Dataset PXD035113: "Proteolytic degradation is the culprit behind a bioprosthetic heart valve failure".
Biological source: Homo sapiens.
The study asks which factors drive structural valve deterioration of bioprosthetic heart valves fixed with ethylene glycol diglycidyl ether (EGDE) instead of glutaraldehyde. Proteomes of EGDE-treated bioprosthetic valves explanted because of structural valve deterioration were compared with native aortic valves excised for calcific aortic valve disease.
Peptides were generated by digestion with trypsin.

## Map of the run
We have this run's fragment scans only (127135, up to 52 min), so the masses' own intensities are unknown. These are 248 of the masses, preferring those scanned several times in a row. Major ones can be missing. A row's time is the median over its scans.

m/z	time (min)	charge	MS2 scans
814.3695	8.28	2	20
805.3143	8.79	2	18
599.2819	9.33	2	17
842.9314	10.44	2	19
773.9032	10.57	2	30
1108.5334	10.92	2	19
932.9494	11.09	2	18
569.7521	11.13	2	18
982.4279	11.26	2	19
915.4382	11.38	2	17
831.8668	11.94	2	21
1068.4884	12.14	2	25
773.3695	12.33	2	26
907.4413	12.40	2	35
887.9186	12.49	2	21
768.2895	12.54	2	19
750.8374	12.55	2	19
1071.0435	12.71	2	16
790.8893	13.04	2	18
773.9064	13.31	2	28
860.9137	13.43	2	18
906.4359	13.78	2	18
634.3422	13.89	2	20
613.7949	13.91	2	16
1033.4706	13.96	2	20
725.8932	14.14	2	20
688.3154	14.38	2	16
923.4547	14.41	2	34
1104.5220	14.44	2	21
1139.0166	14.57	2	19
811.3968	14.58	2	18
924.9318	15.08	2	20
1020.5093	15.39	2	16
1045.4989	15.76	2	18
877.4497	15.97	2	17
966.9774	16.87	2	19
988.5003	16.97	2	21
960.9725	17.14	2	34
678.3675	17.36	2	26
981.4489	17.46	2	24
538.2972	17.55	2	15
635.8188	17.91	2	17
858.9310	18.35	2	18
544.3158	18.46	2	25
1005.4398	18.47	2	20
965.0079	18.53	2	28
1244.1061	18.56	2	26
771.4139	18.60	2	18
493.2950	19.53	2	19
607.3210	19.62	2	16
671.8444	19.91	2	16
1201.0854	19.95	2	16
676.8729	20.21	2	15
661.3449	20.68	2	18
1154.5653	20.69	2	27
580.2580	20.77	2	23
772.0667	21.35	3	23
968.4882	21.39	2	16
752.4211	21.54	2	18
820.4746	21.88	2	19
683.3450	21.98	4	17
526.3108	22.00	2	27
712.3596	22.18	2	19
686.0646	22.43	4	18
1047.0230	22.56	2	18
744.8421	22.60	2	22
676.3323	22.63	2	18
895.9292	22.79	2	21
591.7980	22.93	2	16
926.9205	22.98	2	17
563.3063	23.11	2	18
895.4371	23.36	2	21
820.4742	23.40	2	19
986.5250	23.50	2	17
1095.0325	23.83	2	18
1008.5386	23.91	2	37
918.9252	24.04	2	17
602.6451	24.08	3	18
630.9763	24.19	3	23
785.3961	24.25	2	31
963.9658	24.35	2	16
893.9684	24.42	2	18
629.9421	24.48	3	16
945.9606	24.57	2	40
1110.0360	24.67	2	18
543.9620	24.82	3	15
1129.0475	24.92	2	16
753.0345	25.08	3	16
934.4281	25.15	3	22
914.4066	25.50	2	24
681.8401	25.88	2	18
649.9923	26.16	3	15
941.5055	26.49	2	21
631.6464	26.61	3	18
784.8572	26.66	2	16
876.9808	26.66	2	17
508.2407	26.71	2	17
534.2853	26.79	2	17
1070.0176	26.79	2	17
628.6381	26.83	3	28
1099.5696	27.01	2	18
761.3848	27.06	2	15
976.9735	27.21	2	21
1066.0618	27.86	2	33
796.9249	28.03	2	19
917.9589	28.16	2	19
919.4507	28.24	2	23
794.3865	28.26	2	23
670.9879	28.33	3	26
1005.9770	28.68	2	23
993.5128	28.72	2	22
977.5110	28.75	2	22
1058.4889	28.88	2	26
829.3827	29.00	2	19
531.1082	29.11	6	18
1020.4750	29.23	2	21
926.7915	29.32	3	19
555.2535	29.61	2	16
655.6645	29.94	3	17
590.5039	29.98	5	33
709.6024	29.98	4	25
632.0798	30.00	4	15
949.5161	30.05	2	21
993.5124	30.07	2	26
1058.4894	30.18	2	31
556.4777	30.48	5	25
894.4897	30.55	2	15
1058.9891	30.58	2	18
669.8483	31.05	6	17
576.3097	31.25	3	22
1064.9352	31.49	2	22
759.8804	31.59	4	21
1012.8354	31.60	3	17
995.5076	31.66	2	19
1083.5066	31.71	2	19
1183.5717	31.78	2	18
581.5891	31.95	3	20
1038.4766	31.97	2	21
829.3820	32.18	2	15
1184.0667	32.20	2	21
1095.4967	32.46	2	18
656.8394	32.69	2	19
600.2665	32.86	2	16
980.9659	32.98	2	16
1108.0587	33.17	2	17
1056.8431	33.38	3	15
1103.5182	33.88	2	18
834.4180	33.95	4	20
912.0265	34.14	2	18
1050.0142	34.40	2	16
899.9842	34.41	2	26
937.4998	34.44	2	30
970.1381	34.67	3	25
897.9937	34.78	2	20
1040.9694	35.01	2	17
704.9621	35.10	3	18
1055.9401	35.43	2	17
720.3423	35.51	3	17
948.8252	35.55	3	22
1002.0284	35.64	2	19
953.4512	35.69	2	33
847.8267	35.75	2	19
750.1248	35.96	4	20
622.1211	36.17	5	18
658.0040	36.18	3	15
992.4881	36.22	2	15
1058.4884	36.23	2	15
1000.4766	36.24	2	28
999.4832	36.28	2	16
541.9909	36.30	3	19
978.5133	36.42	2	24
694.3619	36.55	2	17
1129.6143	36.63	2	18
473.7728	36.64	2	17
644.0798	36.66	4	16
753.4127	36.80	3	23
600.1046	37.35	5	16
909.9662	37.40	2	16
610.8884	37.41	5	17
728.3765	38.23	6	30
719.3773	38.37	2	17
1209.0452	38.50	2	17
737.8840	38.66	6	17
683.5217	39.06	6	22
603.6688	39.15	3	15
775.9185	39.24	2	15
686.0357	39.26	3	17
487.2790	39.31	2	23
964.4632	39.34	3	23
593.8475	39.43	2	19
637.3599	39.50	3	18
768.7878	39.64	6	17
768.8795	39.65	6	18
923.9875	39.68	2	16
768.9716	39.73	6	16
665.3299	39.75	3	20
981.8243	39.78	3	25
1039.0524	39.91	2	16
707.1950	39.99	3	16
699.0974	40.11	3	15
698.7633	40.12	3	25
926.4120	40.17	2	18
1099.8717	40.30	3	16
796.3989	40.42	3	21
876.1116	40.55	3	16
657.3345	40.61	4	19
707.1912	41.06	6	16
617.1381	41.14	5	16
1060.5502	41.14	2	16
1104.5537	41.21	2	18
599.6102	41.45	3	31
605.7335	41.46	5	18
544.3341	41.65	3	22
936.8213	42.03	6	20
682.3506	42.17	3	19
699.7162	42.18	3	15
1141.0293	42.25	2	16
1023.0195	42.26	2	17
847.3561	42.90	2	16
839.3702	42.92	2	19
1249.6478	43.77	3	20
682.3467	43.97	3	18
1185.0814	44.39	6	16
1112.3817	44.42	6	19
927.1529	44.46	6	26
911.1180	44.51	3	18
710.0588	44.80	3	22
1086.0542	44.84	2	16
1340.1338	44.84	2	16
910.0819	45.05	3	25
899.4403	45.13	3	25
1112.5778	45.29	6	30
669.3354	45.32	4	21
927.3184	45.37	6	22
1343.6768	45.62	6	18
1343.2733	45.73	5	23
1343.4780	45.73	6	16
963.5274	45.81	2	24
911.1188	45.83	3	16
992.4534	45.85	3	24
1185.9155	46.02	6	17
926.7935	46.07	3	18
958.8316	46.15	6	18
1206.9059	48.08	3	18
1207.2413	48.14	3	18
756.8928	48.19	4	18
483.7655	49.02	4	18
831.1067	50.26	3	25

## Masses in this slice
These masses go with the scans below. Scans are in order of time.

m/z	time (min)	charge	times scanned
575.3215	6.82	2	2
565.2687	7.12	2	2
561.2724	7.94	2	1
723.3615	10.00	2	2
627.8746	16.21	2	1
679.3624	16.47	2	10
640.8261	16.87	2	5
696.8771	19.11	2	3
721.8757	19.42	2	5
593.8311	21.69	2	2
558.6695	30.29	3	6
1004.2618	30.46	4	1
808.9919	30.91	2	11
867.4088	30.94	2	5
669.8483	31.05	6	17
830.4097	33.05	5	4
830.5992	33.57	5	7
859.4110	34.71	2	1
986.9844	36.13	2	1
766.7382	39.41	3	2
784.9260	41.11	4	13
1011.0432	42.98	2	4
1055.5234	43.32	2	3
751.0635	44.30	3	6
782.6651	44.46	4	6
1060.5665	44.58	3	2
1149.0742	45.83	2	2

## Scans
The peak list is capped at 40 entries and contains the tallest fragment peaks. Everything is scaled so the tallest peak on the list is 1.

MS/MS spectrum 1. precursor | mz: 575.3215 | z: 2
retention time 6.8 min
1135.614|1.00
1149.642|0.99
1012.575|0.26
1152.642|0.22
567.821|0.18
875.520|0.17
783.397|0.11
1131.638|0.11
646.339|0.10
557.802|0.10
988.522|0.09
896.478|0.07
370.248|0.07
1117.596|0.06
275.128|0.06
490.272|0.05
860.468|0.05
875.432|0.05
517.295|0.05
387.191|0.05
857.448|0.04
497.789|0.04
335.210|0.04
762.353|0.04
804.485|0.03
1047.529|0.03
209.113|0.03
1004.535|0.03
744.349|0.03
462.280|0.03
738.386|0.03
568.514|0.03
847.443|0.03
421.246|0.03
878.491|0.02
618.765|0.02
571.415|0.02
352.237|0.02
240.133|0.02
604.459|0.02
Annotation:
y7: 804.49
y8: 875.52
y9: 1012.58
b2: 275.13
b7: 762.35
b8: 875.43
y9-H2O²⁺: 497.79
b7-H2O: 744.35
a8: 847.44
precursor: 1149.64
Proposed peptide: HHASISELKK
Estimated confidence: high

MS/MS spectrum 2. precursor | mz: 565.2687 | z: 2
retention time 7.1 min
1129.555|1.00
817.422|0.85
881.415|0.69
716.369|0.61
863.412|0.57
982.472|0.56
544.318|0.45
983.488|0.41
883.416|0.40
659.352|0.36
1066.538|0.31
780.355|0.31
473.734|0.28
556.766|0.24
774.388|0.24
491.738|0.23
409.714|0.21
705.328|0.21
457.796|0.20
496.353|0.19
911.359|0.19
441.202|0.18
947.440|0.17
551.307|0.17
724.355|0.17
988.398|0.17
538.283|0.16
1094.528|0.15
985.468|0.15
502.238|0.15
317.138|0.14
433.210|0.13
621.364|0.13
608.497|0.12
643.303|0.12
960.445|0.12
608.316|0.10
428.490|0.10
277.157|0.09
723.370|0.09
Annotation:
y5: 608.32
y7: 780.36
y8: 881.42
y9: 982.47
y9²⁺: 491.74
y5-CH4SO: 544.32
y6-CH4SO: 659.35
y6-H2O: 705.33
y7-CH4SO: 716.37
y8-CH4SO: 817.42
y8-H2O: 863.41
precursor-NH3²⁺: 556.77
Proposed peptide: FTTGDAM(ox)SKR
Estimated confidence: fairly high

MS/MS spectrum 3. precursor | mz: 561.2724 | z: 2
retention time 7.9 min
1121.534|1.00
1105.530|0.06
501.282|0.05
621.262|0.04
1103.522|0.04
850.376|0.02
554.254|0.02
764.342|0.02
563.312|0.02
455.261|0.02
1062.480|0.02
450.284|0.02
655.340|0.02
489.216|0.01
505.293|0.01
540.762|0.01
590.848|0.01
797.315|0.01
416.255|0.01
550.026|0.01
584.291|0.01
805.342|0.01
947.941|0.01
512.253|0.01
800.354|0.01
Annotation:
y5: 501.28
b5: 621.26
b8: 850.38
y8-H2O: 800.35
b4-NH3: 489.22
precursor: 1121.53
Proposed peptide: RFDSDAASPR
Estimated confidence: low

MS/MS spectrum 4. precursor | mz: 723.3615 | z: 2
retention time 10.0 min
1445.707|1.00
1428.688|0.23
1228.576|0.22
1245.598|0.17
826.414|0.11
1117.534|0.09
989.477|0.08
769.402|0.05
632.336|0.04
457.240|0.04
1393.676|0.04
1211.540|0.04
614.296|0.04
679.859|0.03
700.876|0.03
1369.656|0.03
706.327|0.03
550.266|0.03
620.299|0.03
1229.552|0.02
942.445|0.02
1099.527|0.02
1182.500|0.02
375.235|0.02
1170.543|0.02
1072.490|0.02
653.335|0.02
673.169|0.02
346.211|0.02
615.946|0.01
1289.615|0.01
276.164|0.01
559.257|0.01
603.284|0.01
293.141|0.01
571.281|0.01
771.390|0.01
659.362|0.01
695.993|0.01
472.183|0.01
Annotation:
y2: 276.16
y3: 375.24
y5: 632.34
y6: 769.40
y7: 826.41
y8: 989.48
y9: 1117.53
y10: 1245.60
b4: 457.24
b5: 620.30
b8: 942.45
b10: 1170.54
y9-H2O: 1099.53
y9-H2O²⁺: 550.27
y10-NH3: 1228.58
y10-H2O²⁺: 614.30
b5-NH3: 603.28
precursor: 1445.71
Proposed peptide: SIQQYGHQEVTR
Estimated confidence: high

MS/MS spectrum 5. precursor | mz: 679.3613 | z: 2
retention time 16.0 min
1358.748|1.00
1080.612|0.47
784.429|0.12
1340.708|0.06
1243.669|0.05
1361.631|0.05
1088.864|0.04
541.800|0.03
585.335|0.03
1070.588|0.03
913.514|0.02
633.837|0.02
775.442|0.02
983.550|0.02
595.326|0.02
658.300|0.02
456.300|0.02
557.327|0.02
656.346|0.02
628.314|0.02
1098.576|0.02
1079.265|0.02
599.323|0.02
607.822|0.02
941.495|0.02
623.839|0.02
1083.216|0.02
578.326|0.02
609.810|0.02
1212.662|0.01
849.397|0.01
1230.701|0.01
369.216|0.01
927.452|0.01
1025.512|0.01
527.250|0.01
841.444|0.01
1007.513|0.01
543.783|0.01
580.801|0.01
Annotation:
y6: 784.43
y8: 983.55
y9: 1080.61
y10: 1243.67
Proposed peptide: NYPAKPTLYYK
Estimated confidence: low

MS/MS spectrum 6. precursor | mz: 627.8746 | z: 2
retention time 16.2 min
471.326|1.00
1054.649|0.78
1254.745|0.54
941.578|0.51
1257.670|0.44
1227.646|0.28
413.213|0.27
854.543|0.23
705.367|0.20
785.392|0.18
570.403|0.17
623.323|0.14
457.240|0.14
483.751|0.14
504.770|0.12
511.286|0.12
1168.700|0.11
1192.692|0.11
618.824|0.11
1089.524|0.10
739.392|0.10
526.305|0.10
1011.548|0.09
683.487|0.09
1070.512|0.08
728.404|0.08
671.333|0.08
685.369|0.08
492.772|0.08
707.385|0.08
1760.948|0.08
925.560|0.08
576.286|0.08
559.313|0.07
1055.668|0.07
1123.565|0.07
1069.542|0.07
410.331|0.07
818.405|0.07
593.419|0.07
Annotation:
y4: 471.33
y5: 570.40
y6: 683.49
y8: 854.54
y9: 941.58
y10: 1054.65
precursor: 1254.75
Proposed peptide: AELSGNLVPVKK
Estimated confidence: high

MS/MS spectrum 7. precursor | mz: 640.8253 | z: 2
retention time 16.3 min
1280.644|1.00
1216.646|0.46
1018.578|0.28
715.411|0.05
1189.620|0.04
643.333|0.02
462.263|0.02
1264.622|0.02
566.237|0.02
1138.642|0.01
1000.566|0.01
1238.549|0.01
Annotation:
y4: 462.26
y7: 715.41
y9: 1018.58
b4: 566.24
y9-H2O: 1000.57
precursor: 1280.64
Proposed peptide: M(ox)N(deam)FRPGVLSSR
Estimated confidence: fairly high

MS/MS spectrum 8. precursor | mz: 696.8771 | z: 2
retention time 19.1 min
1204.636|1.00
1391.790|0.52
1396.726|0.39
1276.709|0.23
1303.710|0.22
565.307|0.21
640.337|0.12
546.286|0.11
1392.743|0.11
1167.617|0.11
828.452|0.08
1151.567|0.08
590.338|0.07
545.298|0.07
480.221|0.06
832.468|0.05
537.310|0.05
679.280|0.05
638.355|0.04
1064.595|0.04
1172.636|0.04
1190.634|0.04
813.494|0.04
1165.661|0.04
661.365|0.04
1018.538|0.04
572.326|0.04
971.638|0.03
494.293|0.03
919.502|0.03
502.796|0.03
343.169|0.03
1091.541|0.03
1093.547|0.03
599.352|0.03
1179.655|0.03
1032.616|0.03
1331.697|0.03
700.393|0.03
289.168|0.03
Annotation:
y9: 828.45
y12: 1151.57
y13²⁺: 640.34
b5: 565.31
b8: 832.47
b9: 919.50
b11²⁺: 545.30
b12: 1204.64
b13: 1303.71
precursor: 1392.74
Proposed peptide: IKGEHPGLSIGDVA
Estimated confidence: high

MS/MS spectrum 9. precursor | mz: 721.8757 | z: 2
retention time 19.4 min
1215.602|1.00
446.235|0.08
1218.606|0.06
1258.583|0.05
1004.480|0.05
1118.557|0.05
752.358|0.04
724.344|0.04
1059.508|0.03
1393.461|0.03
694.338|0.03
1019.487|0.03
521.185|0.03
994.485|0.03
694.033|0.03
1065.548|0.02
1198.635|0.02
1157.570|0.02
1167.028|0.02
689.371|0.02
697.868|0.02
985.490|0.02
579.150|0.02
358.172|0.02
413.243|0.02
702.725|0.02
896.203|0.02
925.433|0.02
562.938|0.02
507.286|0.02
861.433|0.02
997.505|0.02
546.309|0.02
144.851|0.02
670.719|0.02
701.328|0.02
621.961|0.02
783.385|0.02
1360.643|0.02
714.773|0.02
Annotation:
y4: 446.24
y9: 1019.49
y10: 1118.56
y11: 1215.60
b9: 997.51
b5-H2O: 507.29
Proposed peptide: NIPVTQNMVPSSR
Estimated confidence: low

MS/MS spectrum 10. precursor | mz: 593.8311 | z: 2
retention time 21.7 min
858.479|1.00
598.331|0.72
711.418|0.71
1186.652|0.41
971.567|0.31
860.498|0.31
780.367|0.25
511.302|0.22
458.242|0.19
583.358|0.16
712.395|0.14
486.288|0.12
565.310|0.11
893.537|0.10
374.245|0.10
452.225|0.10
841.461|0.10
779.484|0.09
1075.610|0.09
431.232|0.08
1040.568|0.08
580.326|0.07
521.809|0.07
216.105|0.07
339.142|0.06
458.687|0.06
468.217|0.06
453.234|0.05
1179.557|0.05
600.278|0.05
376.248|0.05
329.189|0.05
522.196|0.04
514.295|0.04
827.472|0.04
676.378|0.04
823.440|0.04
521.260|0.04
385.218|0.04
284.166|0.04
Annotation:
y3: 374.25
y4: 511.30
y5: 598.33
y6: 711.42
y7: 858.48
y8: 971.57
y8²⁺: 486.29
y9²⁺: 521.81
b4: 329.19
b7: 676.38
b10: 1040.57
y5-H2O: 580.33
y7-NH3: 841.46
b5-H2O: 458.24
int. SHN: 339.14
int. LSHN: 452.23
Proposed peptide: GSALFLSHNLK
Estimated confidence: high

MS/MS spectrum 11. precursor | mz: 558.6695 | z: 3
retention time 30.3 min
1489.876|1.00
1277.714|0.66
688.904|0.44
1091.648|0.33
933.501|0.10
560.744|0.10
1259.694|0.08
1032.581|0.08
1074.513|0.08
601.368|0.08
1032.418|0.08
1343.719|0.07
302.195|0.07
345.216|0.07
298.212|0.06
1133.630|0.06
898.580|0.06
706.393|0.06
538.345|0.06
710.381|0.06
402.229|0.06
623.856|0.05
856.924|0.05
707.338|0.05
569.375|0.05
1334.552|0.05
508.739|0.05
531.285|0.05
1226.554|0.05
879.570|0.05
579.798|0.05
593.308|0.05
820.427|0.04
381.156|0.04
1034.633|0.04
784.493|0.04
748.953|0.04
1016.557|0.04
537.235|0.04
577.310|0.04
Annotation:
y3: 345.22
y7: 784.49
y9: 1091.65
y11: 1277.71
y12²⁺: 688.90
y13: 1489.88
b3: 298.21
y8-H2O: 879.57
y11-H2O: 1259.69
Proposed peptide: ALLVGEH(cam)LNIIVTPK
Estimated confidence: very low
Close rivals: ALLVGE(cam)HLNIIVTPK, very low
Same sequence; the site is what is uncertain.

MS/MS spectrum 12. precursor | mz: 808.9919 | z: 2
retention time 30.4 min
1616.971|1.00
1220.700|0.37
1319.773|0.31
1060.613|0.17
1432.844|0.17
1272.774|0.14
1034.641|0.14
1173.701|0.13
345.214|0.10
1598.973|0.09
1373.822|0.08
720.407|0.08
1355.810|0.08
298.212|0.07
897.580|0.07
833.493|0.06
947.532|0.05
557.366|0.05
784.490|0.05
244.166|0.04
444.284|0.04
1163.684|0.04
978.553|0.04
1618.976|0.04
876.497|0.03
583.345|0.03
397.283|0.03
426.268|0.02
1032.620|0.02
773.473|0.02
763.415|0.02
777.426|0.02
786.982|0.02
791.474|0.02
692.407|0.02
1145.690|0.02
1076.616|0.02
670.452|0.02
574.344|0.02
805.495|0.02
Annotation:
y2: 244.17
y3: 345.21
y4: 444.28
y5: 557.37
y6: 670.45
y7: 784.49
y8: 897.58
y9: 1034.64
y10: 1163.68
y11: 1220.70
y12: 1319.77
y13: 1432.84
y14²⁺: 773.47
b3: 298.21
b4: 397.28
b6: 583.35
b7: 720.41
b8: 833.49
b9: 947.53
b10: 1060.61
b11: 1173.70
b12: 1272.77
b13: 1373.82
y4-H2O: 426.27
b13-H2O: 1355.81
a7: 692.41
a8: 805.50
a10: 1032.62
precursor: 1616.97
Proposed peptide: ALLVGEHLNIIVTPK
Estimated confidence: high

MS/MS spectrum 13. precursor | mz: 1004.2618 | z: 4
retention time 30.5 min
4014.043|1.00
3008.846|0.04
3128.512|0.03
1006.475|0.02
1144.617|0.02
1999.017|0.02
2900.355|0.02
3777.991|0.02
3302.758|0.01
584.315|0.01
Annotation:
b5: 584.32
b25: 2900.36
b27: 3128.51
precursor: 4014.04
Proposed peptide: SFVHLEPMSHELPC(cam)GHTQTVQAHYILN(deam)GGTLLGLKK
Estimated confidence: very low

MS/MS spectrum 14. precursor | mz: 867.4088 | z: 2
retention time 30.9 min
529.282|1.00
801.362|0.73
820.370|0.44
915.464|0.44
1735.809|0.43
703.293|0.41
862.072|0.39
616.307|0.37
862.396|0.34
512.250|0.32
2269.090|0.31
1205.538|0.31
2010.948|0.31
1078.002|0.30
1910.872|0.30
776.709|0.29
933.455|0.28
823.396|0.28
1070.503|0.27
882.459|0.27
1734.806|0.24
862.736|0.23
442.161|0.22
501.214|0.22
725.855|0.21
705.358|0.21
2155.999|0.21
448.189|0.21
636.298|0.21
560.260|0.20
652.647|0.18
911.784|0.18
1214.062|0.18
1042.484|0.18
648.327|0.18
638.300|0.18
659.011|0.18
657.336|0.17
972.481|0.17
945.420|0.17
Annotation:
y4: 529.28
y5: 616.31
y7: 820.37
y8: 933.46
b8: 801.36
b12: 1205.54
y4-NH3: 512.25
Proposed peptide: IVEGSDAEIGM(ox)SPWQV
Estimated confidence: fairly high

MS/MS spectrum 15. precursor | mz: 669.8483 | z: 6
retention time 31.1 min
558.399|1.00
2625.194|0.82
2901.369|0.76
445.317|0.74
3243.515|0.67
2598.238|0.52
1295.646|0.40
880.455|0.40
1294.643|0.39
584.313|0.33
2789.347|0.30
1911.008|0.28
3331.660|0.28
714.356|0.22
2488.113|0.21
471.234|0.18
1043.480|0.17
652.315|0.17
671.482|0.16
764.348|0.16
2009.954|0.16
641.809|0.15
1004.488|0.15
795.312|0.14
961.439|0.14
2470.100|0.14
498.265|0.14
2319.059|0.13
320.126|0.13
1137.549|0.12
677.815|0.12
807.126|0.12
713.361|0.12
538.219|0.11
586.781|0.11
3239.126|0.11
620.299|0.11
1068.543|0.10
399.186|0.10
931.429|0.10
Annotation:
y4: 445.32
y5: 558.40
y6: 671.48
y29³⁺: 1068.54
b4: 471.23
b5: 584.31
b6: 713.36
b22-NH3: 2470.10
Proposed peptide: SFVHLEPMSHELPC(cam)GHTQTVQAHYILNGGTLLGLKK picked at isotope +1
Estimated confidence: very low
Close rivals: SFVHLEPMSHELPC(cam)GHTQTVQAHYILN(deam)GGTLLGLKK, very low

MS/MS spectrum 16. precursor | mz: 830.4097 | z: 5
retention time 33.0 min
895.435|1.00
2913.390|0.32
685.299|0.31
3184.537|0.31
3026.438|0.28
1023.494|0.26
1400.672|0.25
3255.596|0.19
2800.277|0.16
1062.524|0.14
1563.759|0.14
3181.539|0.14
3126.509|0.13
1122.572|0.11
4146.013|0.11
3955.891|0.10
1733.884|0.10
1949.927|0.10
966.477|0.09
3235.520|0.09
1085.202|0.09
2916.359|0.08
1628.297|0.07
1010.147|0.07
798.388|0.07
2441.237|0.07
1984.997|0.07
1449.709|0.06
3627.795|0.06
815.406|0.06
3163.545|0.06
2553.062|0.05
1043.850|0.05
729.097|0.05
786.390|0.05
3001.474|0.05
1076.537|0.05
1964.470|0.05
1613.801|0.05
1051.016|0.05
Annotation:
y5: 685.30
y6: 798.39
y7: 895.44
y8: 966.48
y9: 1023.49
y10: 1122.57
b7: 786.39
b14: 1563.76
b18: 1949.93
b26: 2800.28
b26²⁺: 1400.67
b27: 2913.39
b28: 3026.44
b31³⁺: 1085.20
b31-H2O: 3235.52
b37-H2O: 3955.89
Proposed peptide: LRGEQMASYFGHSVAVTDVNGDGRHDLLVGAPLYMESR
Estimated confidence: fairly high

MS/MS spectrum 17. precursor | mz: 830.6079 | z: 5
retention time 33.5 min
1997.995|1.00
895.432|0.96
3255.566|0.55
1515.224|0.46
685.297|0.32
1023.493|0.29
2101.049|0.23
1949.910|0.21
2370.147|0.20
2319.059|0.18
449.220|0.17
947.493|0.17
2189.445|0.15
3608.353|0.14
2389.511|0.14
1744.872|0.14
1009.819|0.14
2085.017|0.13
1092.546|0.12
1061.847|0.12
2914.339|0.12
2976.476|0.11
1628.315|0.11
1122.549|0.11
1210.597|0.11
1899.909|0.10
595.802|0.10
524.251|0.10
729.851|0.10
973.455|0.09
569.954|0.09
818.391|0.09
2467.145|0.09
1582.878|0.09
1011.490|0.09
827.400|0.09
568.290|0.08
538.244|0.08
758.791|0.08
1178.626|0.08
Annotation:
y5: 685.30
y7: 895.43
y9: 1023.49
y10: 1122.55
b18: 1949.91
b27: 2914.34
b28³⁺: 1009.82
b30³⁺: 1061.85
b22-NH3: 2319.06
Proposed peptide: LRGEQMASYFGHSVAVTDVN(deam)GDGRHDLLVGAPLYMESR
Estimated confidence: very low
Close rivals: LRGEQMASYFGHSVAVTDVNGDGRHDLLVGAPLYMESR picked at isotope +1, very low

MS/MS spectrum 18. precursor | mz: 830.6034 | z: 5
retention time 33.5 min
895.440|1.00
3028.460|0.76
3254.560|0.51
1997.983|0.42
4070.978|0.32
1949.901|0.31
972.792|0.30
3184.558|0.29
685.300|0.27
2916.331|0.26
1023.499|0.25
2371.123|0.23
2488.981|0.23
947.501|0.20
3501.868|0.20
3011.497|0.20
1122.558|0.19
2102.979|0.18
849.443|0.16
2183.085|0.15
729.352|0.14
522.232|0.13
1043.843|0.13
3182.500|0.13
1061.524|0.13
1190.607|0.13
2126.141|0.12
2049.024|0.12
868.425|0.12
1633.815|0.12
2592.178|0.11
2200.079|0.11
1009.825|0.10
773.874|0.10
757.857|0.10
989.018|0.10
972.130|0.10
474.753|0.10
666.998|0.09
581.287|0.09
Annotation:
y4: 522.23
y5: 685.30
y7: 895.44
y9: 1023.50
y10: 1122.56
y20: 2200.08
b18: 1949.90
b19: 2049.02
b27³⁺: 972.13
b28³⁺: 1009.83
b31: 3254.56
y20-NH3: 2183.09
b14-NH3²⁺: 773.87
Proposed peptide: LRGEQMASYFGHSVAVTDVN(deam)GDGRHDLLVGAPLYMESR
Estimated confidence: very low

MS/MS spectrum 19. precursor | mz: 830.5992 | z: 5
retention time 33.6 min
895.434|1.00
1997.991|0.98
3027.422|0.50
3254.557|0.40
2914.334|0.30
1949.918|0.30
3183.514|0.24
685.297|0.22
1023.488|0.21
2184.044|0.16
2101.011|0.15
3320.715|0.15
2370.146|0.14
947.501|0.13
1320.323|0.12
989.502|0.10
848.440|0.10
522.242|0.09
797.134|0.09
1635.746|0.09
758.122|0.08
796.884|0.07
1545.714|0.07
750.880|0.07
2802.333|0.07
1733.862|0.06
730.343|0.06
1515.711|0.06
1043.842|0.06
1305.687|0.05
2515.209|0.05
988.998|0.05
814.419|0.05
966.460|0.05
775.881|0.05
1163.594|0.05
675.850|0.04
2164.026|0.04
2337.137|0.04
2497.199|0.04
Compared with scan 16, the neutral mass is about 0.95 Da heavier. Shared peaks include that scan's b18, y5, y7, y8 and y9. Moved by the same mass: that scan's b27 to 2914.33, b28 to 3027.42.
Annotation:
y4: 522.24
y5: 685.30
y7: 895.43
y8: 966.46
y9: 1023.49
y19: 2101.01
y23: 2515.21
y28³⁺: 989.50
b16: 1733.86
b18: 1949.92
b20: 2164.03
b27: 2914.33
b28: 3027.42
b30: 3183.51
b31: 3254.56
y23-H2O: 2497.20
b14-H2O: 1545.71
Proposed peptide: LRGEQMASYFGHSVAVTDVN(deam)GDGRHDLLVGAPLYMESR
Estimated confidence: medium

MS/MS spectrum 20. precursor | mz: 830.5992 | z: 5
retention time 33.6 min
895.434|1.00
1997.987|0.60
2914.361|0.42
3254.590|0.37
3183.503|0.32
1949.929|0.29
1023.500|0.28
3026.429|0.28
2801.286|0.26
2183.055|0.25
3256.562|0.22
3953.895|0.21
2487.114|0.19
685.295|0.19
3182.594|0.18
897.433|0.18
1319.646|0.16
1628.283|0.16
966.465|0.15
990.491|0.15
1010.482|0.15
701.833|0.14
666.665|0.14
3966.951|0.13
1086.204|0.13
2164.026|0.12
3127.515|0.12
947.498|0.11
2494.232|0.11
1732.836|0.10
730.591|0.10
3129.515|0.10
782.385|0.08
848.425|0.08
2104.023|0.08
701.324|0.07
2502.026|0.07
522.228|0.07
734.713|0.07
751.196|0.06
Compared with scan 16, this peptide measures about 0.95 Da heavier. Shared peaks include scan 16's b18, y5, y7, y8 and y9. Shifted by that mass: scan 16's b27 to 2914.36.
Annotation:
y4: 522.23
y5: 685.30
y7: 895.43
y8: 966.47
y9: 1023.50
b14²⁺: 782.39
b18: 1949.93
b20: 2164.03
b26: 2801.29
b27: 2914.36
b30: 3183.50
b31: 3254.59
b33²⁺: 1732.84
y20-NH3: 2183.06
Proposed peptide: LRGEQMASYFGHSVAVTDVN(deam)GDGRHDLLVGAPLYMESR
Estimated confidence: medium

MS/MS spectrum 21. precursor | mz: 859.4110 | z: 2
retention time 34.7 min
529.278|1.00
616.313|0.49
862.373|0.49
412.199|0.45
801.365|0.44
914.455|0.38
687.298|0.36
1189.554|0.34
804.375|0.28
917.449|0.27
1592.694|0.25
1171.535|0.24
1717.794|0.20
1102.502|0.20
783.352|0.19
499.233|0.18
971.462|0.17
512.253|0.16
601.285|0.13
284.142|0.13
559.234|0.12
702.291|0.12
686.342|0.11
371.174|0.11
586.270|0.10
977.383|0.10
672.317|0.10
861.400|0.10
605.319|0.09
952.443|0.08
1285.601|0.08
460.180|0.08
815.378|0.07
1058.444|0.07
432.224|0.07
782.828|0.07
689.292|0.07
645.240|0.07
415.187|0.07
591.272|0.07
Against scan 14, the neutral mass is about 16.00 Da lighter. The peaks in common include that scan's b8, y4 and y5. Moved by the same mass: that scan's b12 to 1189.55, y7 to 804.38, y8 to 917.45.
Annotation:
y3: 432.22
y4: 529.28
y5: 616.31
y7: 804.38
y8: 917.45
b6: 601.29
b7: 672.32
b8: 801.37
b9: 914.46
b10: 971.46
b11: 1102.50
b12: 1189.55
y4-NH3: 512.25
b8-H2O: 783.35
b12-H2O: 1171.54
int. PW: 284.14
int. SPW: 371.17
int. PWQ: 412.20
int. SPWQ: 499.23
Proposed peptide: IVEGSDAEIGMSPWQV
Estimated confidence: high

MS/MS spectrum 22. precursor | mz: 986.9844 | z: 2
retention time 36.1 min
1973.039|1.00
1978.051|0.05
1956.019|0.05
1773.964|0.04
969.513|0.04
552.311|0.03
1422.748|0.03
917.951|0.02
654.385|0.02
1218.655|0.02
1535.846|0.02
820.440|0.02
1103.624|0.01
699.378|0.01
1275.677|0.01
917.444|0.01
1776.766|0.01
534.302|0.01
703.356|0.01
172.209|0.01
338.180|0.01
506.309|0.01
Annotation: none made
Proposed peptide: no reliable match

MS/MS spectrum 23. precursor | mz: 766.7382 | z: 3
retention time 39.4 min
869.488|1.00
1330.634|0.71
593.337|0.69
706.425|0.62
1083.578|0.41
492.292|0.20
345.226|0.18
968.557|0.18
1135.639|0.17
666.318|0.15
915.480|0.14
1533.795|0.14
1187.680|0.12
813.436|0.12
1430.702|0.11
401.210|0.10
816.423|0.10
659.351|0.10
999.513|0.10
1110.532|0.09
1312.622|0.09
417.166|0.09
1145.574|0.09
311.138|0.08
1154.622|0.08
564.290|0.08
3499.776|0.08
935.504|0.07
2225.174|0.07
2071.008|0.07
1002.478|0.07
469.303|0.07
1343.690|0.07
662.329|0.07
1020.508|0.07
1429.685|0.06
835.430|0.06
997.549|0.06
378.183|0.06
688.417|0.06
Annotation:
y3: 345.23
y4: 492.29
y5: 593.34
y6: 706.43
y7: 869.49
y8: 968.56
y9: 1083.58
y10: 1154.62
b2: 311.14
b11: 1330.63
b12: 1429.69
y6-H2O: 688.42
b11-H2O: 1312.62
Proposed peptide: YFYNKVVTEADVYITFGIR
Estimated confidence: fairly high

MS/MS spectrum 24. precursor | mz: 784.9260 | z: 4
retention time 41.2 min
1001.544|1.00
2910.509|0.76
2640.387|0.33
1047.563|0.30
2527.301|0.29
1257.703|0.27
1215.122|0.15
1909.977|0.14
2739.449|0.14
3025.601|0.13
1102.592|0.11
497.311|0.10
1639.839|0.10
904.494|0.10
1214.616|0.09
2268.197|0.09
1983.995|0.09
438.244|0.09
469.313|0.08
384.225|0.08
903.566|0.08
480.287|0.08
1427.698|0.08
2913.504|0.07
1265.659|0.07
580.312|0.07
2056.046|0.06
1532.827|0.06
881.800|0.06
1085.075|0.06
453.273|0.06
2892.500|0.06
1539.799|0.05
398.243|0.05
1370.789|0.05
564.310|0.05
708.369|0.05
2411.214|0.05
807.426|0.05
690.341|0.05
Annotation:
y5: 580.31
y6: 708.37
y8: 904.49
y9: 1001.54
y10: 1102.59
y18: 2056.05
y19²⁺: 1085.08
y20: 2268.20
y21²⁺: 1214.62
y22: 2527.30
y23: 2640.39
y24: 2739.45
y26: 2910.51
b4: 398.24
b5: 497.31
y21-NH3: 2411.21
y26-H2O: 2892.50
b5-NH3: 480.29
a5: 469.31
int. LGNV: 384.23
y21²⁺ 13C: 1215.12
Proposed peptide: LLGNVLVC(cam)VLAHHFGKEFTPPVQAAYQK
Estimated confidence: high

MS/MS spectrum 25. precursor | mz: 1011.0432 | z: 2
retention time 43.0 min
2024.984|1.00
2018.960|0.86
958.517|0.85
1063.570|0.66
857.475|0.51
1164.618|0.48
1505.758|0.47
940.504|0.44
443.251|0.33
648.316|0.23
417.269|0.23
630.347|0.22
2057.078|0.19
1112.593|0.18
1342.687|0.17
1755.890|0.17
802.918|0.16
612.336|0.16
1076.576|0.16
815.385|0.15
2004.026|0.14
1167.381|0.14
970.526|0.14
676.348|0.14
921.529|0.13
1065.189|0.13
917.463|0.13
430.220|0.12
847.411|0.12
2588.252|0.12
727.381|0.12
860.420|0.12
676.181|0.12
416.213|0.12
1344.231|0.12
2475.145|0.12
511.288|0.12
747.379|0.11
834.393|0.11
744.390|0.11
Annotation:
y4: 417.27
y10: 1063.57
y11: 1164.62
b4: 416.21
b6: 630.35
b7: 744.39
b8: 857.48
b9: 958.52
b11: 1112.59
b13: 1342.69
b14: 1505.76
b5-H2O: 511.29
b6-H2O: 612.34
b9-H2O: 940.50
Proposed peptide: NSITLTNLTPGTEYVVSIV
Estimated confidence: high

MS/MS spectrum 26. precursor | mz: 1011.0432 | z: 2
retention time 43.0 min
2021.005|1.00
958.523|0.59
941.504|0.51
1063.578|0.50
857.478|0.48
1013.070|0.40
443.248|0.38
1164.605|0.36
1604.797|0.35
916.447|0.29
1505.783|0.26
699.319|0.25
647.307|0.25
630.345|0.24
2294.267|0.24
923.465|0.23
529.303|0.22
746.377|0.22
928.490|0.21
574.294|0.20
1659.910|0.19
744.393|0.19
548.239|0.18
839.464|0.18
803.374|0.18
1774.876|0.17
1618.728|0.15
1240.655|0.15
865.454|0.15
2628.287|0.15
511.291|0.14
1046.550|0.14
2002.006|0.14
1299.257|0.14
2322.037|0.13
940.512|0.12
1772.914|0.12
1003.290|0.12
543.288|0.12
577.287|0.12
Same precursor as scan 25 and at about the same time. Shared peaks include scan 25's b6, b7, b8, b9, y10 and y11.
Annotation:
y10: 1063.58
y11: 1164.61
b5: 529.30
b6: 630.35
b7: 744.39
b8: 857.48
b9: 958.52
b15: 1604.80
b5-H2O: 511.29
b8-H2O: 839.46
b9-H2O: 940.51
b9-NH3: 941.50
b17-H2O: 1772.91
int. PGTEY: 548.24
int. PGTEYV: 647.31
Proposed peptide: NSITLTNLTPGTEYVVSIV
Estimated confidence: fairly high

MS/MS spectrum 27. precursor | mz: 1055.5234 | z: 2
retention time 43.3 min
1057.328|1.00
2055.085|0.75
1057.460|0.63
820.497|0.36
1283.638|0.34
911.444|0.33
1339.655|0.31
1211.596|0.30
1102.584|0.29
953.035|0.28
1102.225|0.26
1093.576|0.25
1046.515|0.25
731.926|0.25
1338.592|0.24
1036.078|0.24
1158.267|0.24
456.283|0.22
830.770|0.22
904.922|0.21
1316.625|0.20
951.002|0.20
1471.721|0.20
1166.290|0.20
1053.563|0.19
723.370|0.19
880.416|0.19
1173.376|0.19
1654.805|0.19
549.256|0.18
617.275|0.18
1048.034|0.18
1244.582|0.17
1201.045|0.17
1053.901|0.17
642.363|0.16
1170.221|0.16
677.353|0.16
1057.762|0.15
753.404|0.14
Annotation:
y5: 723.37
y9: 1211.60
y11: 1339.66
b4: 456.28
b5: 642.36
b6-H2O: 753.40
precursor-H2O²⁺: 1046.52
Proposed peptide: IQLTWEGASQSWYNLWK
Estimated confidence: fairly high

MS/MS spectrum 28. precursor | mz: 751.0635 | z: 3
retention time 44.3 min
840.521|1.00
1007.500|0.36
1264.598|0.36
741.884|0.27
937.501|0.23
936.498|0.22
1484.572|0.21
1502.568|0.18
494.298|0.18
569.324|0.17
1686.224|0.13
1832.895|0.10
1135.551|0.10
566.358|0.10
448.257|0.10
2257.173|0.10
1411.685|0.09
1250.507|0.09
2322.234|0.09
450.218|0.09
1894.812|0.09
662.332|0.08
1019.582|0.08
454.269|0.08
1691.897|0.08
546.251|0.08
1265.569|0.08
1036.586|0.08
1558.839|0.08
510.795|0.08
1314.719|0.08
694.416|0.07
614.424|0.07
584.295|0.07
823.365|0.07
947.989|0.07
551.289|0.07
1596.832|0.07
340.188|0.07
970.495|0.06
Annotation:
y5: 614.42
y7: 840.52
y8²⁺: 494.30
b9: 1007.50
b10: 1135.55
b11: 1264.60
int. PEI: 340.19
int. PEIII: 566.36
int. PEIIIQ: 694.42
Proposed peptide: C(cam)TIQ(-nh3)VTHLAQEFPEIIIQK
Estimated confidence: very low

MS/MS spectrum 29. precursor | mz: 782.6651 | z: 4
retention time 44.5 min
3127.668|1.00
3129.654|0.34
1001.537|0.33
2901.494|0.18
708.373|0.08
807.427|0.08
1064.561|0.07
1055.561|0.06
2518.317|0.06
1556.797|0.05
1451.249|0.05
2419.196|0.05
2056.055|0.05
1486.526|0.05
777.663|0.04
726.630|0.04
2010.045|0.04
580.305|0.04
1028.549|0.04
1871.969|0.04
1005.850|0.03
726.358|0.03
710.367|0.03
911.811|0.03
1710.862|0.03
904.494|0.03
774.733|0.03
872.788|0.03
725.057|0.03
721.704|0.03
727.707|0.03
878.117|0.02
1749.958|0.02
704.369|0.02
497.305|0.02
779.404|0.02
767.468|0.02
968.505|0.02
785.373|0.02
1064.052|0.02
Annotation:
y5: 580.31
y6: 708.37
y7: 807.43
y8: 904.49
y9: 1001.54
y15: 1710.86
y18: 2056.06
y21: 2419.20
y26: 2901.49
y26²⁺: 1451.25
b5: 497.31
b16: 1749.96
b19²⁺: 1064.05
b10-NH3: 1055.56
precursor: 3127.67
Proposed peptide: LLGNVLVC(triox)VLAHHFGKEFTPPVQAAYQK
Estimated confidence: very low

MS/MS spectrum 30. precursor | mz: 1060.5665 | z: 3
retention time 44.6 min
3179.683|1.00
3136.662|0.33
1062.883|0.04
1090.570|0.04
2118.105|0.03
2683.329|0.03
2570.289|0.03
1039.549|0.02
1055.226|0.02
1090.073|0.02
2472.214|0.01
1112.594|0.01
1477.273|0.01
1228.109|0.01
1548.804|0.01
Annotation:
y22: 2570.29
b18²⁺: 1039.55
b19²⁺: 1090.07
precursor: 3179.68
b19²⁺ 13C: 1090.57
Proposed peptide: LLGNVLVC(cam)VLAHHFGK(carb)EFTPPVQAAYQK
Estimated confidence: very low

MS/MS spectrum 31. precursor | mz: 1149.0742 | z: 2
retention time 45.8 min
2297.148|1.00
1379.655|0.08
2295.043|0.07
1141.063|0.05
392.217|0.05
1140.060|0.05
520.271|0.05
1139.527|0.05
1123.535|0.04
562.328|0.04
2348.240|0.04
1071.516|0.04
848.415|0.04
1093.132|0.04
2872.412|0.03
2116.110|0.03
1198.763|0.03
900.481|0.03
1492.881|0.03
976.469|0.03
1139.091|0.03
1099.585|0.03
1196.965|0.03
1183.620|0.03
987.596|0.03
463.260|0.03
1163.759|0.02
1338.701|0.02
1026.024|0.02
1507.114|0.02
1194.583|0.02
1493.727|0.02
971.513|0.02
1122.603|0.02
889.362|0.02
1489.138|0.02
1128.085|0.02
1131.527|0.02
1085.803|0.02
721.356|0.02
Annotation:
y4: 392.22
y5: 520.27
y8: 848.42
y9: 976.47
y10: 1123.54
y11: 1194.58
y13: 1379.66
b4: 463.26
b5: 562.33
b8-H2O: 900.48
b9-H2O: 971.51
precursor-H2O²⁺: 1140.06
precursor: 2297.15
Proposed peptide: FTTLVQDLANAFQQEAQTSGK
Estimated confidence: fairly high

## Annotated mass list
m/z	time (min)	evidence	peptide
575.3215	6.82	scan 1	HHASISELKK
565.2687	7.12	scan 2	FTTGDAM(ox)SKR
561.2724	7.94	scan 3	RFDSDAASPR (uncertain)
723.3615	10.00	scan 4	SIQQYGHQEVTR
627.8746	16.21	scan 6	AELSGNLVPVKK
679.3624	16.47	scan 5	NYPAKPTLYYK (uncertain)
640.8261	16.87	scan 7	M(ox)N(deam)FRPGVLSSR
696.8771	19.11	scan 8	IKGEHPGLSIGDVA
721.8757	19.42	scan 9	NIPVTQNMVPSSR (only a guess)
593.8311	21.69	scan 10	GSALFLSHNLK
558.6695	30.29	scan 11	ALLVGEH(cam)LNIIVTPK (only a guess)
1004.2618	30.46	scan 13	SFVHLEPMSHELPC(cam)GHTQTVQAHYILN(deam)GGTLLGLKK (only a guess)
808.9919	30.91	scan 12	ALLVGEHLNIIVTPK
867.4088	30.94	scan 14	IVEGSDAEIGM(ox)SPWQV
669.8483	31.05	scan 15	SFVHLEPMSHELPC(cam)GHTQTVQAHYILNGGTLLGLKK picked at isotope +1 (only a guess)
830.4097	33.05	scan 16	LRGEQMASYFGHSVAVTDVNGDGRHDLLVGAPLYMESR
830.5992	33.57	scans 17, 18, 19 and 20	LRGEQMASYFGHSVAVTDVN(deam)GDGRHDLLVGAPLYMESR (uncertain)
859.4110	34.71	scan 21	IVEGSDAEIGMSPWQV
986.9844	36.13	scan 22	unknown
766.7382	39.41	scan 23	YFYNKVVTEADVYITFGIR
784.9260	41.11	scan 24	LLGNVLVC(cam)VLAHHFGKEFTPPVQAAYQK
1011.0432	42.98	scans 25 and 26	NSITLTNLTPGTEYVVSIV
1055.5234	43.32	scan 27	IQLTWEGASQSWYNLWK
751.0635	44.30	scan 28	C(cam)TIQ(-nh3)VTHLAQEFPEIIIQK (only a guess)
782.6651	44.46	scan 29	LLGNVLVC(triox)VLAHHFGKEFTPPVQAAYQK (only a guess)
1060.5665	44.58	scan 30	LLGNVLVC(cam)VLAHHFGK(carb)EFTPPVQAAYQK (only a guess)
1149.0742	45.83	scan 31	FTTLVQDLANAFQQEAQTSGK